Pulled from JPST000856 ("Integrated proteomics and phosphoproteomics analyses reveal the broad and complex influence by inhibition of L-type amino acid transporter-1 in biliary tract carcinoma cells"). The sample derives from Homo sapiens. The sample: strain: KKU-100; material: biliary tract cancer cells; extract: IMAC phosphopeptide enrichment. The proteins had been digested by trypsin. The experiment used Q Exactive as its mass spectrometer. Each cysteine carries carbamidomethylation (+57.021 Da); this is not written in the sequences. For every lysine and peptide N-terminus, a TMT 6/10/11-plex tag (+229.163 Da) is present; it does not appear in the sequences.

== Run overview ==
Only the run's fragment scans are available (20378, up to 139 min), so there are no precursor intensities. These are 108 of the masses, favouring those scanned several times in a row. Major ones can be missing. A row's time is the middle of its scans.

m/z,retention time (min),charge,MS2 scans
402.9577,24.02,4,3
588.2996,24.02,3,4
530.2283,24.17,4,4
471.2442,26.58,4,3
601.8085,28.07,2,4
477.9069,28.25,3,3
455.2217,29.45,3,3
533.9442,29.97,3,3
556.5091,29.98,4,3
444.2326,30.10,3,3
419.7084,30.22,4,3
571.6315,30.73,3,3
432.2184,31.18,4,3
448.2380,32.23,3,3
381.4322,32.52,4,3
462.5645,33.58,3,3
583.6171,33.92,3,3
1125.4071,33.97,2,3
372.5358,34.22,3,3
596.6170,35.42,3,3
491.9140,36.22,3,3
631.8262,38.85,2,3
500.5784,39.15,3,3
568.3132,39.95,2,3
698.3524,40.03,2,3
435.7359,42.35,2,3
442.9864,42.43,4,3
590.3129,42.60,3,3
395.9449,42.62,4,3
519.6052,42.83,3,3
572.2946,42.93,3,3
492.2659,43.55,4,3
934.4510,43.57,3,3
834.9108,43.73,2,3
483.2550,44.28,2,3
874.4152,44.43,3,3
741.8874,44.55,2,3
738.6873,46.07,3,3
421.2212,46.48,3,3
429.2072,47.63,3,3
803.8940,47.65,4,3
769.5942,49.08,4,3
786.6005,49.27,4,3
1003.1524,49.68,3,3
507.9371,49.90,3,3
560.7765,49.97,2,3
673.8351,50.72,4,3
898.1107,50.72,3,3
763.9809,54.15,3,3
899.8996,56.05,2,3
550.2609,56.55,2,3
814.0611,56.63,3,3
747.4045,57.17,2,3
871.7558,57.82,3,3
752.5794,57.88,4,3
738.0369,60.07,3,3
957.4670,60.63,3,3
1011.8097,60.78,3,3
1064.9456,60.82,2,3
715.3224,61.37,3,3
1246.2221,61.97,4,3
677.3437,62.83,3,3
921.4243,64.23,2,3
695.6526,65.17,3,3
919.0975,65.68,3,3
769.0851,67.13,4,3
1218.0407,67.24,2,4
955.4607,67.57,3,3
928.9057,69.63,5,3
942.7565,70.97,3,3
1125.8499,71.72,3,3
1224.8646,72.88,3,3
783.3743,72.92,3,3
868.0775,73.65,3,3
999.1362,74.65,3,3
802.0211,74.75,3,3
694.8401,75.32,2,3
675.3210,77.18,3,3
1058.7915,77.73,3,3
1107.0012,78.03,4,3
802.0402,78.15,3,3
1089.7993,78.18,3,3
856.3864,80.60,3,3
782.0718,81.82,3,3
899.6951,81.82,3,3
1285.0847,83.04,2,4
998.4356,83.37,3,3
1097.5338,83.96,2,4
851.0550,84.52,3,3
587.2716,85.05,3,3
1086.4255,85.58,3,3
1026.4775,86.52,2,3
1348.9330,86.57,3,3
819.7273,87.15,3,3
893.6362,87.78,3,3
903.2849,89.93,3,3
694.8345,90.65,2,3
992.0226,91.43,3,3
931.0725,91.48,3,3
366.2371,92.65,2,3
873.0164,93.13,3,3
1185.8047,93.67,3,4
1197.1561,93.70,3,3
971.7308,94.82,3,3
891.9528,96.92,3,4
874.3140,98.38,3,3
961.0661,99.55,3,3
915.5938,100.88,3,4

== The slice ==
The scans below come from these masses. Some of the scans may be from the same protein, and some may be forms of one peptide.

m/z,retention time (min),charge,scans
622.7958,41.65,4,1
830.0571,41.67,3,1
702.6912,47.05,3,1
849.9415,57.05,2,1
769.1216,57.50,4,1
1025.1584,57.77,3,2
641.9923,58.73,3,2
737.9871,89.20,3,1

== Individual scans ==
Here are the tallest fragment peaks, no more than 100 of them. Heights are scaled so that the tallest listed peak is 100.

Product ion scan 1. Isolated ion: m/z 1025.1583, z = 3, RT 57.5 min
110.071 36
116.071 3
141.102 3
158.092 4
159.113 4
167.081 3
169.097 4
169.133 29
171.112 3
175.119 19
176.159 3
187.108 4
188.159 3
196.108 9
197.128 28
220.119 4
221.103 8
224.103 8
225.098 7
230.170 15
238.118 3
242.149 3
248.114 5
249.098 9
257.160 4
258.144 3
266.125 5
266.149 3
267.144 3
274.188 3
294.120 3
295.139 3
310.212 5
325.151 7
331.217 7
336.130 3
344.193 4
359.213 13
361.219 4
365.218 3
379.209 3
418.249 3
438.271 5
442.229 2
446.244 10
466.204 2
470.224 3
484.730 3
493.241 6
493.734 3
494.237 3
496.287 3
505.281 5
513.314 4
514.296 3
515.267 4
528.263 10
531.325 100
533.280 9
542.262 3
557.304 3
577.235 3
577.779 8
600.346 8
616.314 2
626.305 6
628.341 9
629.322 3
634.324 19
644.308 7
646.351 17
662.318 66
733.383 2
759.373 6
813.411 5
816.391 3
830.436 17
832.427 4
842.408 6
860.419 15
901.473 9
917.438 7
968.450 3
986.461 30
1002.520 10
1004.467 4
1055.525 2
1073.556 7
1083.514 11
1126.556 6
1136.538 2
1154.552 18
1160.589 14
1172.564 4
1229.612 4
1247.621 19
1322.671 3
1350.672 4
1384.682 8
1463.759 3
Sequence: ESSEPTGSPAPVIQHS[Phospho]SATAPSN[Deamidated]GLSVR
Chance of being right: 0.90
From: Cyclic AMP-dependent transcription factor ATF-7 (ATF7, P17544)
Fragment annotation:
| m/z | ion |
|---|---|
| 110.07 | imm H |
| 141.10 | internal PA-28 |
| 158.09 | y1-17 |
| 159.11 | internal SV-28 |
| 169.10 | internal PA |
| 169.13 | internal PV-28 |
| 171.11 | internal GL |
| 175.12 | y1 |
| 187.11 | internal SV |
| 197.13 | internal PV |
| 230.17 | cleaved tag |
| 242.15 | internal IQ |
| 257.16 | y2-17 |
| 258.14 | internal GLS |
| 266.13 | internal QH |
| 266.15 | internal PAP |
| 274.19 | y2 |
| 310.21 | internal PVI |
| 331.22 | a1 |
| 344.19 | y3-17 |
| 359.21 | b1 |
| 361.22 | y3 |
| 365.22 | internal PAPV |
| 379.21 | internal IQH |
| 418.25 | a2 |
| 438.27 | internal PVIQ |
| 446.24 | b2 |
| 470.22 | internal PSN[Deamidated]GL |
| 505.28 | a3 |
| 513.31 | y5-18 |
| 514.30 | y5-17 |
| 515.27 | b3-18 |
| 531.33 | y5 |
| 533.28 | b3 |
| 628.34 | y6-18 |
| 629.32 | y6-17 |
| 634.32 | a4 |
| 644.31 | b4-18 |
| 646.35 | y6 |
| 662.32 | b4 |
| 733.38 | y7 |
| 759.37 | b5 |
| 813.41 | y8-17 |
| 830.44 | y8 |
| 832.43 | a6 |
| 842.41 | b6-18 |
| 860.42 | b6 |
| 901.47 | y9 |
| 917.44 | b7 |
| 986.46 | b8-18 |
| 1002.52 | y10 |
| 1004.47 | b8 |
| 1073.56 | y11 |
| 1083.51 | b9-18 |
| 1154.55 | b10-18 |
| 1160.59 | y12 |
| 1172.56 | b10 |
| 1229.61 | y13-98 |
| 1350.67 | b12-18 |
| 1463.76 | b13-18 |

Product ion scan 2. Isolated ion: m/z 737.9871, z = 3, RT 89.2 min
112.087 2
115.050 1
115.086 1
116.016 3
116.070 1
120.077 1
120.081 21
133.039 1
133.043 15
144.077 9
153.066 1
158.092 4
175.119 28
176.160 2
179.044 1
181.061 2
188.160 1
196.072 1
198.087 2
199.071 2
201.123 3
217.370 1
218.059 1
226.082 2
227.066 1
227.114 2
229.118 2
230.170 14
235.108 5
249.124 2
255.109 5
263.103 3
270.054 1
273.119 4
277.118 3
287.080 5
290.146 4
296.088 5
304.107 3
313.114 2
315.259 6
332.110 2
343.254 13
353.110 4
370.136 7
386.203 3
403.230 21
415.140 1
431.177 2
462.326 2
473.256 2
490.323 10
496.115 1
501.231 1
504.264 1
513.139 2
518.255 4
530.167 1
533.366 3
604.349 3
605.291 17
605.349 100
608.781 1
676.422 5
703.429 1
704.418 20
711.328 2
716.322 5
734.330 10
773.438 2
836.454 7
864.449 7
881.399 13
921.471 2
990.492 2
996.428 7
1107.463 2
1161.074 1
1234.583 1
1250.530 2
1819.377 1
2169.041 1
Sequence: LFDVCGS[Phospho]QDFESDLDR
Chance of being right: 0.99
From: DNA repair protein RAD50 (RAD50, Q92878)
Fragment annotation:
| m/z | ion |
|---|---|
| 112.09 | imm R-17 |
| 120.08 | imm F |
| 133.04 | imm C(cam) |
| 158.09 | y1-17 |
| 175.12 | y1 |
| 201.12 | internal DL-28 |
| 218.06 | internal CG |
| 229.12 | internal DL |
| 230.17 | cleaved tag |
| 235.11 | internal FD-28 |
| 249.12 | internal FE-28 |
| 263.10 | internal FD |
| 273.12 | y2-17 |
| 277.12 | internal FE |
| 290.15 | y2 |
| 315.26 | a1 |
| 332.11 | internal ESD |
| 343.25 | b1 |
| 386.20 | y3-17 |
| 403.23 | y3 |
| 431.18 | internal SDLD |
| 462.33 | a2 |
| 490.32 | b2 |
| 501.23 | y4-17 |
| 518.26 | y4 |
| 605.29 | y5 |
| 605.35 | b3 |
| 676.42 | a4 |
| 704.42 | b4 |
| 716.32 | y6-18 |
| 734.33 | y6 |
| 836.45 | a5 |
| 864.45 | b5 |
| 881.40 | y7 |
| 921.47 | b6 |
| 990.49 | b7-98 |
| 996.43 | y8 |
| 1107.46 | y9-17 |
| 1250.53 | y11-98 |

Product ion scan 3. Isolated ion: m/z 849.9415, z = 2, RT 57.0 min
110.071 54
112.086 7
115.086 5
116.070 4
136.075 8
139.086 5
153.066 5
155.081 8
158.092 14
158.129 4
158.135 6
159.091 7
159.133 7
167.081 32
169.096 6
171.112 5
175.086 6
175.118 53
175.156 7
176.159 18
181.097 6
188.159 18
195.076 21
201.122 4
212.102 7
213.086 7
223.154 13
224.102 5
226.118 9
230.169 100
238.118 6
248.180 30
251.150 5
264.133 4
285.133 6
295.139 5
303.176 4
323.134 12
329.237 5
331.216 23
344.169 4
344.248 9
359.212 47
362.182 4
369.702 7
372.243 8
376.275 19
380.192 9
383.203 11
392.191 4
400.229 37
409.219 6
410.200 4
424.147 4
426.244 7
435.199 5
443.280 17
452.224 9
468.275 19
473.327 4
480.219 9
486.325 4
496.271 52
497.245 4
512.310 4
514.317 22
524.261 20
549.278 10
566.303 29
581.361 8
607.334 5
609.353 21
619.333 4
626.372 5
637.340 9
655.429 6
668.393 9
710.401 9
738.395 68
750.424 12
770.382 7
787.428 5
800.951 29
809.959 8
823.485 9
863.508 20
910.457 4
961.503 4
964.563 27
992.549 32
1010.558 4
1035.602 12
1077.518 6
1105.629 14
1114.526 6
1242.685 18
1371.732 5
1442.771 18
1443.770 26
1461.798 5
Sequence: EHIEIIAPS[Phospho]PQR
Chance of being right: 0.99
From: Eukaryotic translation initiation factor 2-alpha kinase 3 (EIF2AK3, Q9NZJ5)
Fragment annotation:
| m/z | ion |
|---|---|
| 110.07 | imm H |
| 112.09 | imm R-17 |
| 158.09 | y1-17 |
| 169.10 | internal AP |
| 175.12 | y1 |
| 223.15 | internal HI-28 |
| 226.12 | internal PQ |
| 230.17 | cleaved tag |
| 251.15 | internal HI |
| 303.18 | y2 |
| 331.22 | a1 |
| 359.21 | b1 |
| 362.18 | internal HIE-18 |
| 380.19 | internal HIE |
| 383.20 | y3-17 |
| 400.23 | y3 |
| 468.28 | a2 |
| 496.27 | b2 |
| 566.30 | y5-98 |
| 581.36 | a3 |
| 609.35 | b3 |
| 637.34 | y6-98 |
| 710.40 | a4 |
| 738.40 | b4 |
| 750.42 | y7-98 |
| 800.95 | parent-98(2+) |
| 863.51 | y8-98 |
| 964.56 | b6 |
| 992.55 | y9-98 |
| 1035.60 | b7 |
| 1105.63 | y10-98 |
| 1242.69 | y11-98 |

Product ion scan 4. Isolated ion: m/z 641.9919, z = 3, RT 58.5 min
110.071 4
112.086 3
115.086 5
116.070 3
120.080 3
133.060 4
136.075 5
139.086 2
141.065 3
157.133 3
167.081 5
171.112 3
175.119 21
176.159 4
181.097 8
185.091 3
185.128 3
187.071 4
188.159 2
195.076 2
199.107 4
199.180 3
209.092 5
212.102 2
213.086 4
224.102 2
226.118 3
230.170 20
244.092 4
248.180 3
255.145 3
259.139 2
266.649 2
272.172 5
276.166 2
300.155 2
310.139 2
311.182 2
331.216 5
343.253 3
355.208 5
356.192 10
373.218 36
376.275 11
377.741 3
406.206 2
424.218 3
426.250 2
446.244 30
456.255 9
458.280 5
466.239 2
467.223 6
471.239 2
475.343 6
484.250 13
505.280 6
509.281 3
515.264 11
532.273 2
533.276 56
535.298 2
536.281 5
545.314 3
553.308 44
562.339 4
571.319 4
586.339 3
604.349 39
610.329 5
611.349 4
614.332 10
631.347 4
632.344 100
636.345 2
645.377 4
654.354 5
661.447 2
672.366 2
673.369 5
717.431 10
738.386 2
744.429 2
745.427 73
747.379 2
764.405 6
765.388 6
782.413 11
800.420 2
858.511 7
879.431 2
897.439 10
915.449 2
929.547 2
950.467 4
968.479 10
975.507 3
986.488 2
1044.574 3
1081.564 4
Sequence: TDSVIIADQTPT[Phospho]PTR
Chance of being right: 0.85
Other contenders: TDSVIIADQT[Phospho]PTPTR (0.10)
These differ only in where the modification sits.
From: Cyclic AMP-dependent transcription factor ATF-7 (ATF7, P17544)
Fragment annotation for the leading candidate:
| m/z | ion |
|---|---|
| 112.09 | imm R-17 |
| 157.13 | internal IA-28 |
| 171.11 | internal TP-28 |
| 175.12 | y1 |
| 181.10 | internal TP-18 |
| 185.13 | internal IA |
| 187.07 | internal AD |
| 199.11 | internal TP |
| 230.17 | cleaved tag |
| 244.09 | internal DQ |
| 259.14 | y2-17 |
| 276.17 | y2 |
| 300.16 | internal IAD |
| 331.22 | b1 |
| 355.21 | y3-18 |
| 356.19 | y3-17 |
| 373.22 | y3 |
| 446.24 | b2 |
| 456.26 | y4-98 |
| 505.28 | a3 |
| 515.26 | b3-18 |
| 533.28 | b3 |
| 553.31 | y5-98 |
| 604.35 | a4 |
| 614.33 | b4-18 |
| 632.34 | b4 |
| 654.35 | y6-98 |
| 717.43 | a5 |
| 745.43 | b5 |
| 782.41 | y7-98 |
| 858.51 | b6 |
| 897.44 | y8-98 |
| 929.55 | b7 |
| 968.48 | y9-98 |
| 1044.57 | b8 |
| 1081.56 | y10-98 |

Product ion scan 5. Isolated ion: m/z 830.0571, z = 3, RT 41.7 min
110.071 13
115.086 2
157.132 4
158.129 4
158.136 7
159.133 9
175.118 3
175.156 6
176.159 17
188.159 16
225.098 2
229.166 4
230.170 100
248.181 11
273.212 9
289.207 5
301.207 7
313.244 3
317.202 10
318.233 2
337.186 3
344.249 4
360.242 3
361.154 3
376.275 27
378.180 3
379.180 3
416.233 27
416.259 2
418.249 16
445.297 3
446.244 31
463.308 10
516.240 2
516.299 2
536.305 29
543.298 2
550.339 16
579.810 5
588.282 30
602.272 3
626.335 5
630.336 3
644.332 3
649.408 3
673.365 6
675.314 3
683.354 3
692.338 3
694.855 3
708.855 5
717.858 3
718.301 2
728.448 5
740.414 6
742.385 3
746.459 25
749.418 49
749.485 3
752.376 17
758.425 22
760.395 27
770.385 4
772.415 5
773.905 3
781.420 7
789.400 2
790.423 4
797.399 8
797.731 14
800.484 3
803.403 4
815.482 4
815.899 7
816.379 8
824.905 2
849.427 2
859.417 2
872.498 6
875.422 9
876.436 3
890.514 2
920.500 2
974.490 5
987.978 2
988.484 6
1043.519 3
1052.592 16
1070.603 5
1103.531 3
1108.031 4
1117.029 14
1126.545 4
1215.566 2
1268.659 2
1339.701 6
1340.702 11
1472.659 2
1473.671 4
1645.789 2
Sequence: ADGDSKGS[Phospho]EEVDSHCK
Chance of being right: 0.90
Other contenders: ADGDS[Phospho]KGSEEVDSHCK (0.05)
These differ only in where the modification sits.
From: Ribosomal biogenesis protein LAS1L (LAS1L, Q9Y4W2)
Fragment annotation for the leading candidate:
| m/z | ion |
|---|---|
| 110.07 | imm H |
| 230.17 | cleaved tag |
| 273.21 | a1 |
| 301.21 | b1 |
| 337.19 | y3(2+) |
| 376.28 | y1 |
| 416.23 | b2 |
| 536.31 | y2 |
| 579.81 | b8-98(2+) |
| 588.28 | b4 |
| 644.33 | b9-98(2+) |
| 673.37 | y3 |
| 675.31 | b5 |
| 708.86 | b10-98(2+) |
| 742.39 | y4-18 |
| 760.40 | y4 |
| 797.40 | parent-98(3+) |
| 797.73 | parent-98(3+) M+1 |
| 815.90 | b12-98(2+) |
| 859.42 | b13-98(2+) |
| 875.42 | y5 |
| 974.49 | y6 |
| 987.98 | y14-98(2+) |
| 1103.53 | y7 |

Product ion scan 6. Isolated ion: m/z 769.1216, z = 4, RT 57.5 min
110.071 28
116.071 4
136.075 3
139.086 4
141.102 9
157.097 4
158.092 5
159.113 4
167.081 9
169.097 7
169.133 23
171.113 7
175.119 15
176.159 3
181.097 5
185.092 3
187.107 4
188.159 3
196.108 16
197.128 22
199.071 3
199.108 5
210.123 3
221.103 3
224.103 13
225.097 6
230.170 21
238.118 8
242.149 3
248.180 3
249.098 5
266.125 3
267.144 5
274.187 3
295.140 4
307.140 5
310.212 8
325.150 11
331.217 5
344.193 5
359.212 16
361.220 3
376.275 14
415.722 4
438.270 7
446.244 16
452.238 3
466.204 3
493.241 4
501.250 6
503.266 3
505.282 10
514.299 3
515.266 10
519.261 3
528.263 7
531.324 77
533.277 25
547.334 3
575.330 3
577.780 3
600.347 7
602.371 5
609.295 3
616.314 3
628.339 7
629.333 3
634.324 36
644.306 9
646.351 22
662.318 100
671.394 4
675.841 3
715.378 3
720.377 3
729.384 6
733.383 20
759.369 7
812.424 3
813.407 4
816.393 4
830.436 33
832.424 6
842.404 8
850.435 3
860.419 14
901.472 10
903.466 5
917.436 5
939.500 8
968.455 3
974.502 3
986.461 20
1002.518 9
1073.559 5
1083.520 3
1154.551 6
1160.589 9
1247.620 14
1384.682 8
Same neutral mass as scan 1, at another charge and at about the same time. A modification may sit on another residue here, which would move the fragments between the two sites. Recurring here: scan 1's y5, y6, y7, y8, y9, y10, y11 and y12.
Sequence: ESSEPTGS[Phospho]PAPVIQHSSATAPSN[Deamidated]GLSVR
Chance of being right: 0.90
From: Cyclic AMP-dependent transcription factor ATF-7 (ATF7, P17544)
Fragment annotation:
| m/z | ion |
|---|---|
| 110.07 | imm H |
| 141.10 | internal PA-28 |
| 157.10 | internal PS-28 |
| 158.09 | y1-17 |
| 159.11 | internal SV-28 |
| 167.08 | internal PS-18 |
| 169.10 | internal PA |
| 169.13 | internal PV-28 |
| 171.11 | internal GL |
| 175.12 | y1 |
| 181.10 | internal PT-18 |
| 185.09 | internal PS |
| 187.11 | internal SV |
| 197.13 | internal PV |
| 199.11 | internal PT |
| 225.10 | internal HS |
| 230.17 | cleaved tag |
| 242.15 | internal IQ |
| 266.13 | internal QH |
| 274.19 | y2 |
| 310.21 | internal PVI |
| 331.22 | a1 |
| 344.19 | y3-17 |
| 359.21 | b1 |
| 361.22 | y3 |
| 415.72 | y8(2+) |
| 438.27 | internal PVIQ |
| 446.24 | b2 |
| 505.28 | a3 |
| 514.30 | y5-17 |
| 515.27 | b3-18 |
| 531.32 | y5 |
| 533.28 | b3 |
| 575.33 | internal PVIQH |
| 628.34 | y6-18 |
| 634.32 | a4 |
| 644.31 | b4-18 |
| 646.35 | y6 |
| 662.32 | b4 |
| 715.38 | y7-18 |
| 733.38 | y7 |
| 759.37 | b5 |
| 812.42 | y8-18 |
| 813.41 | y16(2+) |
| 830.44 | y8 |
| 832.42 | a6 |
| 842.40 | b6-18 |
| 860.42 | b6 |
| 901.47 | y9 |
| 917.44 | b7 |
| 986.46 | b8-98 |
| 1002.52 | y10 |
| 1073.56 | y11 |
| 1083.52 | b9-98 |
| 1154.55 | b10-98 |
| 1160.59 | y12 |
| 1247.62 | y13 |
| 1384.68 | y14 |

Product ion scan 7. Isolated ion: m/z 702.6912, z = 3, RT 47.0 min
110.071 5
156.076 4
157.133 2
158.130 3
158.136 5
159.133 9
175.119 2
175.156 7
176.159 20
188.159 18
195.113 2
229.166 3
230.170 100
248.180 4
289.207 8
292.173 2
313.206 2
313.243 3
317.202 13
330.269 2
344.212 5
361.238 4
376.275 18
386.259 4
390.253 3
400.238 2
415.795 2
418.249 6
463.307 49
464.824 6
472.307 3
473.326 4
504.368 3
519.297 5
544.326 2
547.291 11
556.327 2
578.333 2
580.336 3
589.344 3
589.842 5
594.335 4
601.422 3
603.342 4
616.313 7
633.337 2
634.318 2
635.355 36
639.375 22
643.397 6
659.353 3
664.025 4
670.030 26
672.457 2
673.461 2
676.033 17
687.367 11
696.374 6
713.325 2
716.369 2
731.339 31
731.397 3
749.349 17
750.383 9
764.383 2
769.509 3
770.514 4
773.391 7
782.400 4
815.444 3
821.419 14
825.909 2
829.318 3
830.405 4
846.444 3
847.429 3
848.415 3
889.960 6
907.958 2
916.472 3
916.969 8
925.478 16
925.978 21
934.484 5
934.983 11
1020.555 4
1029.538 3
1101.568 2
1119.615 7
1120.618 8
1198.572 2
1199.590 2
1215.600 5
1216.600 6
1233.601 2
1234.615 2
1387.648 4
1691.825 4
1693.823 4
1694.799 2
Sequence: STES[Phospho]DVKADGDSK
Chance of being right: 0.99
From: Ribosomal biogenesis protein LAS1L (LAS1L, Q9Y4W2)
Fragment annotation:
| m/z | ion |
|---|---|
| 230.17 | cleaved tag |
| 289.21 | a1 |
| 317.20 | b1 |
| 376.28 | y1 |
| 390.25 | a2 |
| 400.24 | b2-18 |
| 418.25 | b2 |
| 463.31 | y2 |
| 519.30 | a3 |
| 544.33 | internal KAD |
| 547.29 | b3 |
| 578.33 | y3 |
| 589.84 | y7(2+) |
| 594.34 | b7-98(2+) |
| 616.31 | b4-98 |
| 634.32 | b7-18(2+) |
| 635.36 | y4 |
| 639.38 | y8(2+) |
| 643.40 | internal DVKA |
| 670.03 | parent-98(3+) |
| 687.37 | b9-98(2+) |
| 731.34 | b5-98 |
| 731.40 | y10-98(2+) |
| 750.38 | y5 |
| 773.39 | b11-98(2+) |
| 821.42 | y6 |
| 829.32 | b5 |
| 830.41 | b6-98 |
| 846.44 | y12-98(2+) |

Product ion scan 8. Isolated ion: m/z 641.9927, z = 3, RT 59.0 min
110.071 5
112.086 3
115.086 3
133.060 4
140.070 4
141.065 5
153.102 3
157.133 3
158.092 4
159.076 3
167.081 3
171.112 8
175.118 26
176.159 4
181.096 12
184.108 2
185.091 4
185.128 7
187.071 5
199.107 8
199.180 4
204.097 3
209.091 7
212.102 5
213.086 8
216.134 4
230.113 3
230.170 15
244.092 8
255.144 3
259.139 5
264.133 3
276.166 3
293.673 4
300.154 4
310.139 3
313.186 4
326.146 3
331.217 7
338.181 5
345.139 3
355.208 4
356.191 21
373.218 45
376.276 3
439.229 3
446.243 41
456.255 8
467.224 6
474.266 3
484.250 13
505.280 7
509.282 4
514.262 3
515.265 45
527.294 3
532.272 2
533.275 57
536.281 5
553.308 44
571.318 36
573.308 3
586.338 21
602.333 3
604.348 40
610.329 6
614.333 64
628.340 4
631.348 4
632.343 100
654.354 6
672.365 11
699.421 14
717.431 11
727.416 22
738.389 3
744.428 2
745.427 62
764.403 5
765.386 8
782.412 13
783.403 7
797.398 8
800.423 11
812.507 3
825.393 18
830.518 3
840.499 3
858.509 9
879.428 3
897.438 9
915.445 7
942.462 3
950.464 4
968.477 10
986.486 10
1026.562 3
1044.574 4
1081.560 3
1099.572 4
The same precursor as scan 4. A modification may sit on another residue here, which would move the fragments between the two sites. Recurring here: that scan's b3, b4, b5, b6, b8, y1, y2 and y3.
Sequence: TDSVIIADQT[Phospho]PTPTR
Chance of being right: 0.90
Other contenders: TDS[Phospho]VIIADQTPTPTR (0.10)
These differ only in where the modification sits.
From: Cyclic AMP-dependent transcription factor ATF-7 (ATF7, P17544)
Fragment annotation for the leading candidate:
| m/z | ion |
|---|---|
| 112.09 | imm R-17 |
| 157.13 | internal IA-28 |
| 158.09 | y1-17 |
| 159.08 | internal AD-28 |
| 171.11 | internal PT-28 |
| 175.12 | y1 |
| 181.10 | internal PT-18 |
| 185.13 | internal IA |
| 187.07 | internal AD |
| 199.11 | internal PT |
| 230.17 | cleaved tag |
| 244.09 | internal DQ |
| 259.14 | y2-17 |
| 276.17 | y2 |
| 300.15 | internal IAD |
| 331.22 | b1 |
| 355.21 | y3-18 |
| 356.19 | y3-17 |
| 373.22 | y3 |
| 446.24 | b2 |
| 456.26 | y4-18 |
| 474.27 | y4 |
| 505.28 | a3 |
| 515.27 | b3-18 |
| 533.28 | b3 |
| 553.31 | y5-18 |
| 571.32 | y5 |
| 604.35 | a4 |
| 614.33 | b4-18 |
| 632.34 | b4 |
| 654.35 | y6-98 |
| 717.43 | a5 |
| 727.42 | b5-18 |
| 745.43 | b5 |
| 782.41 | y7-98 |
| 830.52 | a6 |
| 840.50 | b6-18 |
| 858.51 | b6 |
| 897.44 | y8-98 |
| 968.48 | y9-98 |
| 1026.56 | b8-18 |
| 1044.57 | b8 |
| 1081.56 | y10-98 |

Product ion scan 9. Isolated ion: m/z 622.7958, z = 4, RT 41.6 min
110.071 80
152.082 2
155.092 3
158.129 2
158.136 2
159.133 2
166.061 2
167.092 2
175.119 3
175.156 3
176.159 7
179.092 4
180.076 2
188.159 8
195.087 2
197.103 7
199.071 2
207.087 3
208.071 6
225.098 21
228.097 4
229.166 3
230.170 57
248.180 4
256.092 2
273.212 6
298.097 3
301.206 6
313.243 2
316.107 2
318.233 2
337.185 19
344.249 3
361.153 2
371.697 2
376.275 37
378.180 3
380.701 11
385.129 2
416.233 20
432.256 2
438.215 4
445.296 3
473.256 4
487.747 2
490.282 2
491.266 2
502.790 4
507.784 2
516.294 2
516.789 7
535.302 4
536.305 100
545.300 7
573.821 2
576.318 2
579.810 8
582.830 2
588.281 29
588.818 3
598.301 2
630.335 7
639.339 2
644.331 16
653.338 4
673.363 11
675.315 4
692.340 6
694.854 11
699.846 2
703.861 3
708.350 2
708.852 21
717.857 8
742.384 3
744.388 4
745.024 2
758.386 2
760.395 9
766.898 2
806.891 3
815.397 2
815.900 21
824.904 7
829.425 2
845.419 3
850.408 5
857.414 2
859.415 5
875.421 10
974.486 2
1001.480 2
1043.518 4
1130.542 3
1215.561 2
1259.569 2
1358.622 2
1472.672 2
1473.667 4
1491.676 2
The same neutral mass as scan 5, at another charge and at about the same time. Recurring here: scan 5's b5, y1, y2, y3, y3(2+), y4, y5 and y6.
Sequence: ADGDSKGS[Phospho]EEVDSHCK
Chance of being right: 0.99
From: Ribosomal biogenesis protein LAS1L (LAS1L, Q9Y4W2)
Fragment annotation:
| m/z | ion |
|---|---|
| 110.07 | imm H |
| 197.10 | internal SH-28 |
| 207.09 | internal SH-18 |
| 225.10 | internal SH |
| 230.17 | cleaved tag |
| 273.21 | a1 |
| 298.10 | internal HC |
| 301.21 | b1 |
| 337.19 | y3(2+) |
| 371.70 | y4-18(2+) |
| 376.28 | y1 |
| 380.70 | y4(2+) |
| 385.13 | internal SHC |
| 416.23 | b2 |
| 438.22 | y5(2+) |
| 445.30 | internal SK |
| 473.26 | b3 |
| 487.75 | y6(2+) |
| 507.78 | b6-18(2+) |
| 516.79 | b6(2+) |
| 536.31 | y2 |
| 545.30 | b7(2+) |
| 579.81 | b8-98(2+) |
| 588.28 | b4 |
| 598.30 | parent-98(4+) |
| 644.33 | b9-98(2+) |
| 673.36 | y3 |
| 675.32 | b5 |
| 708.85 | b10-98(2+) |
| 742.38 | y4-18 |
| 758.39 | b11-98(2+) |
| 760.40 | y4 |
| 815.90 | b12-98(2+) |
| 857.41 | y5-18 |
| 859.42 | b13-98(2+) |
| 875.42 | y5 |
| 974.49 | y6 |
| 1358.62 | y10-98 |

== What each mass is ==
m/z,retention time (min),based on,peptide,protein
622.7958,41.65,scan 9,ADGDSKGS[Phospho]EEVDSHCK,LAS1L
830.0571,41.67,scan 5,ADGDSKGS[Phospho]EEVDSHCK (site uncertain),LAS1L
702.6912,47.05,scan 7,STES[Phospho]DVKADGDSK,LAS1L
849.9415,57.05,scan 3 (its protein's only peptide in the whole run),EHIEIIAPS[Phospho]PQR,EIF2AK3 (rests on one peptide)
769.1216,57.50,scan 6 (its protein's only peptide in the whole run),ESSEPTGS[Phospho]PAPVIQHSSATAPSN[Deamidated]GLSVR,ATF7 (rests on one peptide)
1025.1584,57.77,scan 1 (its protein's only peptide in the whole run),ESSEPTGSPAPVIQHS[Phospho]SATAPSN[Deamidated]GLSVR,ATF7 (rests on one peptide)
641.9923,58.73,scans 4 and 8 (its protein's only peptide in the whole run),TDSVIIADQT[Phospho]PTPTR (site uncertain),ATF7 (rests on one peptide)
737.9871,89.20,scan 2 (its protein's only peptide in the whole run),LFDVCGS[Phospho]QDFESDLDR,RAD50 (rests on one peptide)

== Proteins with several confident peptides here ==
- Scans 1, 4, 6 and 8: 2 peptides of Cyclic AMP-dependent transcription factor ATF-7 (ATF7, P17544). These scans cover residues 42-56 and 416-443 of its 483 residues.
- Scans 5, 7 and 9: 2 peptides of Ribosomal biogenesis protein LAS1L (LAS1L, Q9Y4W2). These scans cover residues 235-257 of its 734 residues.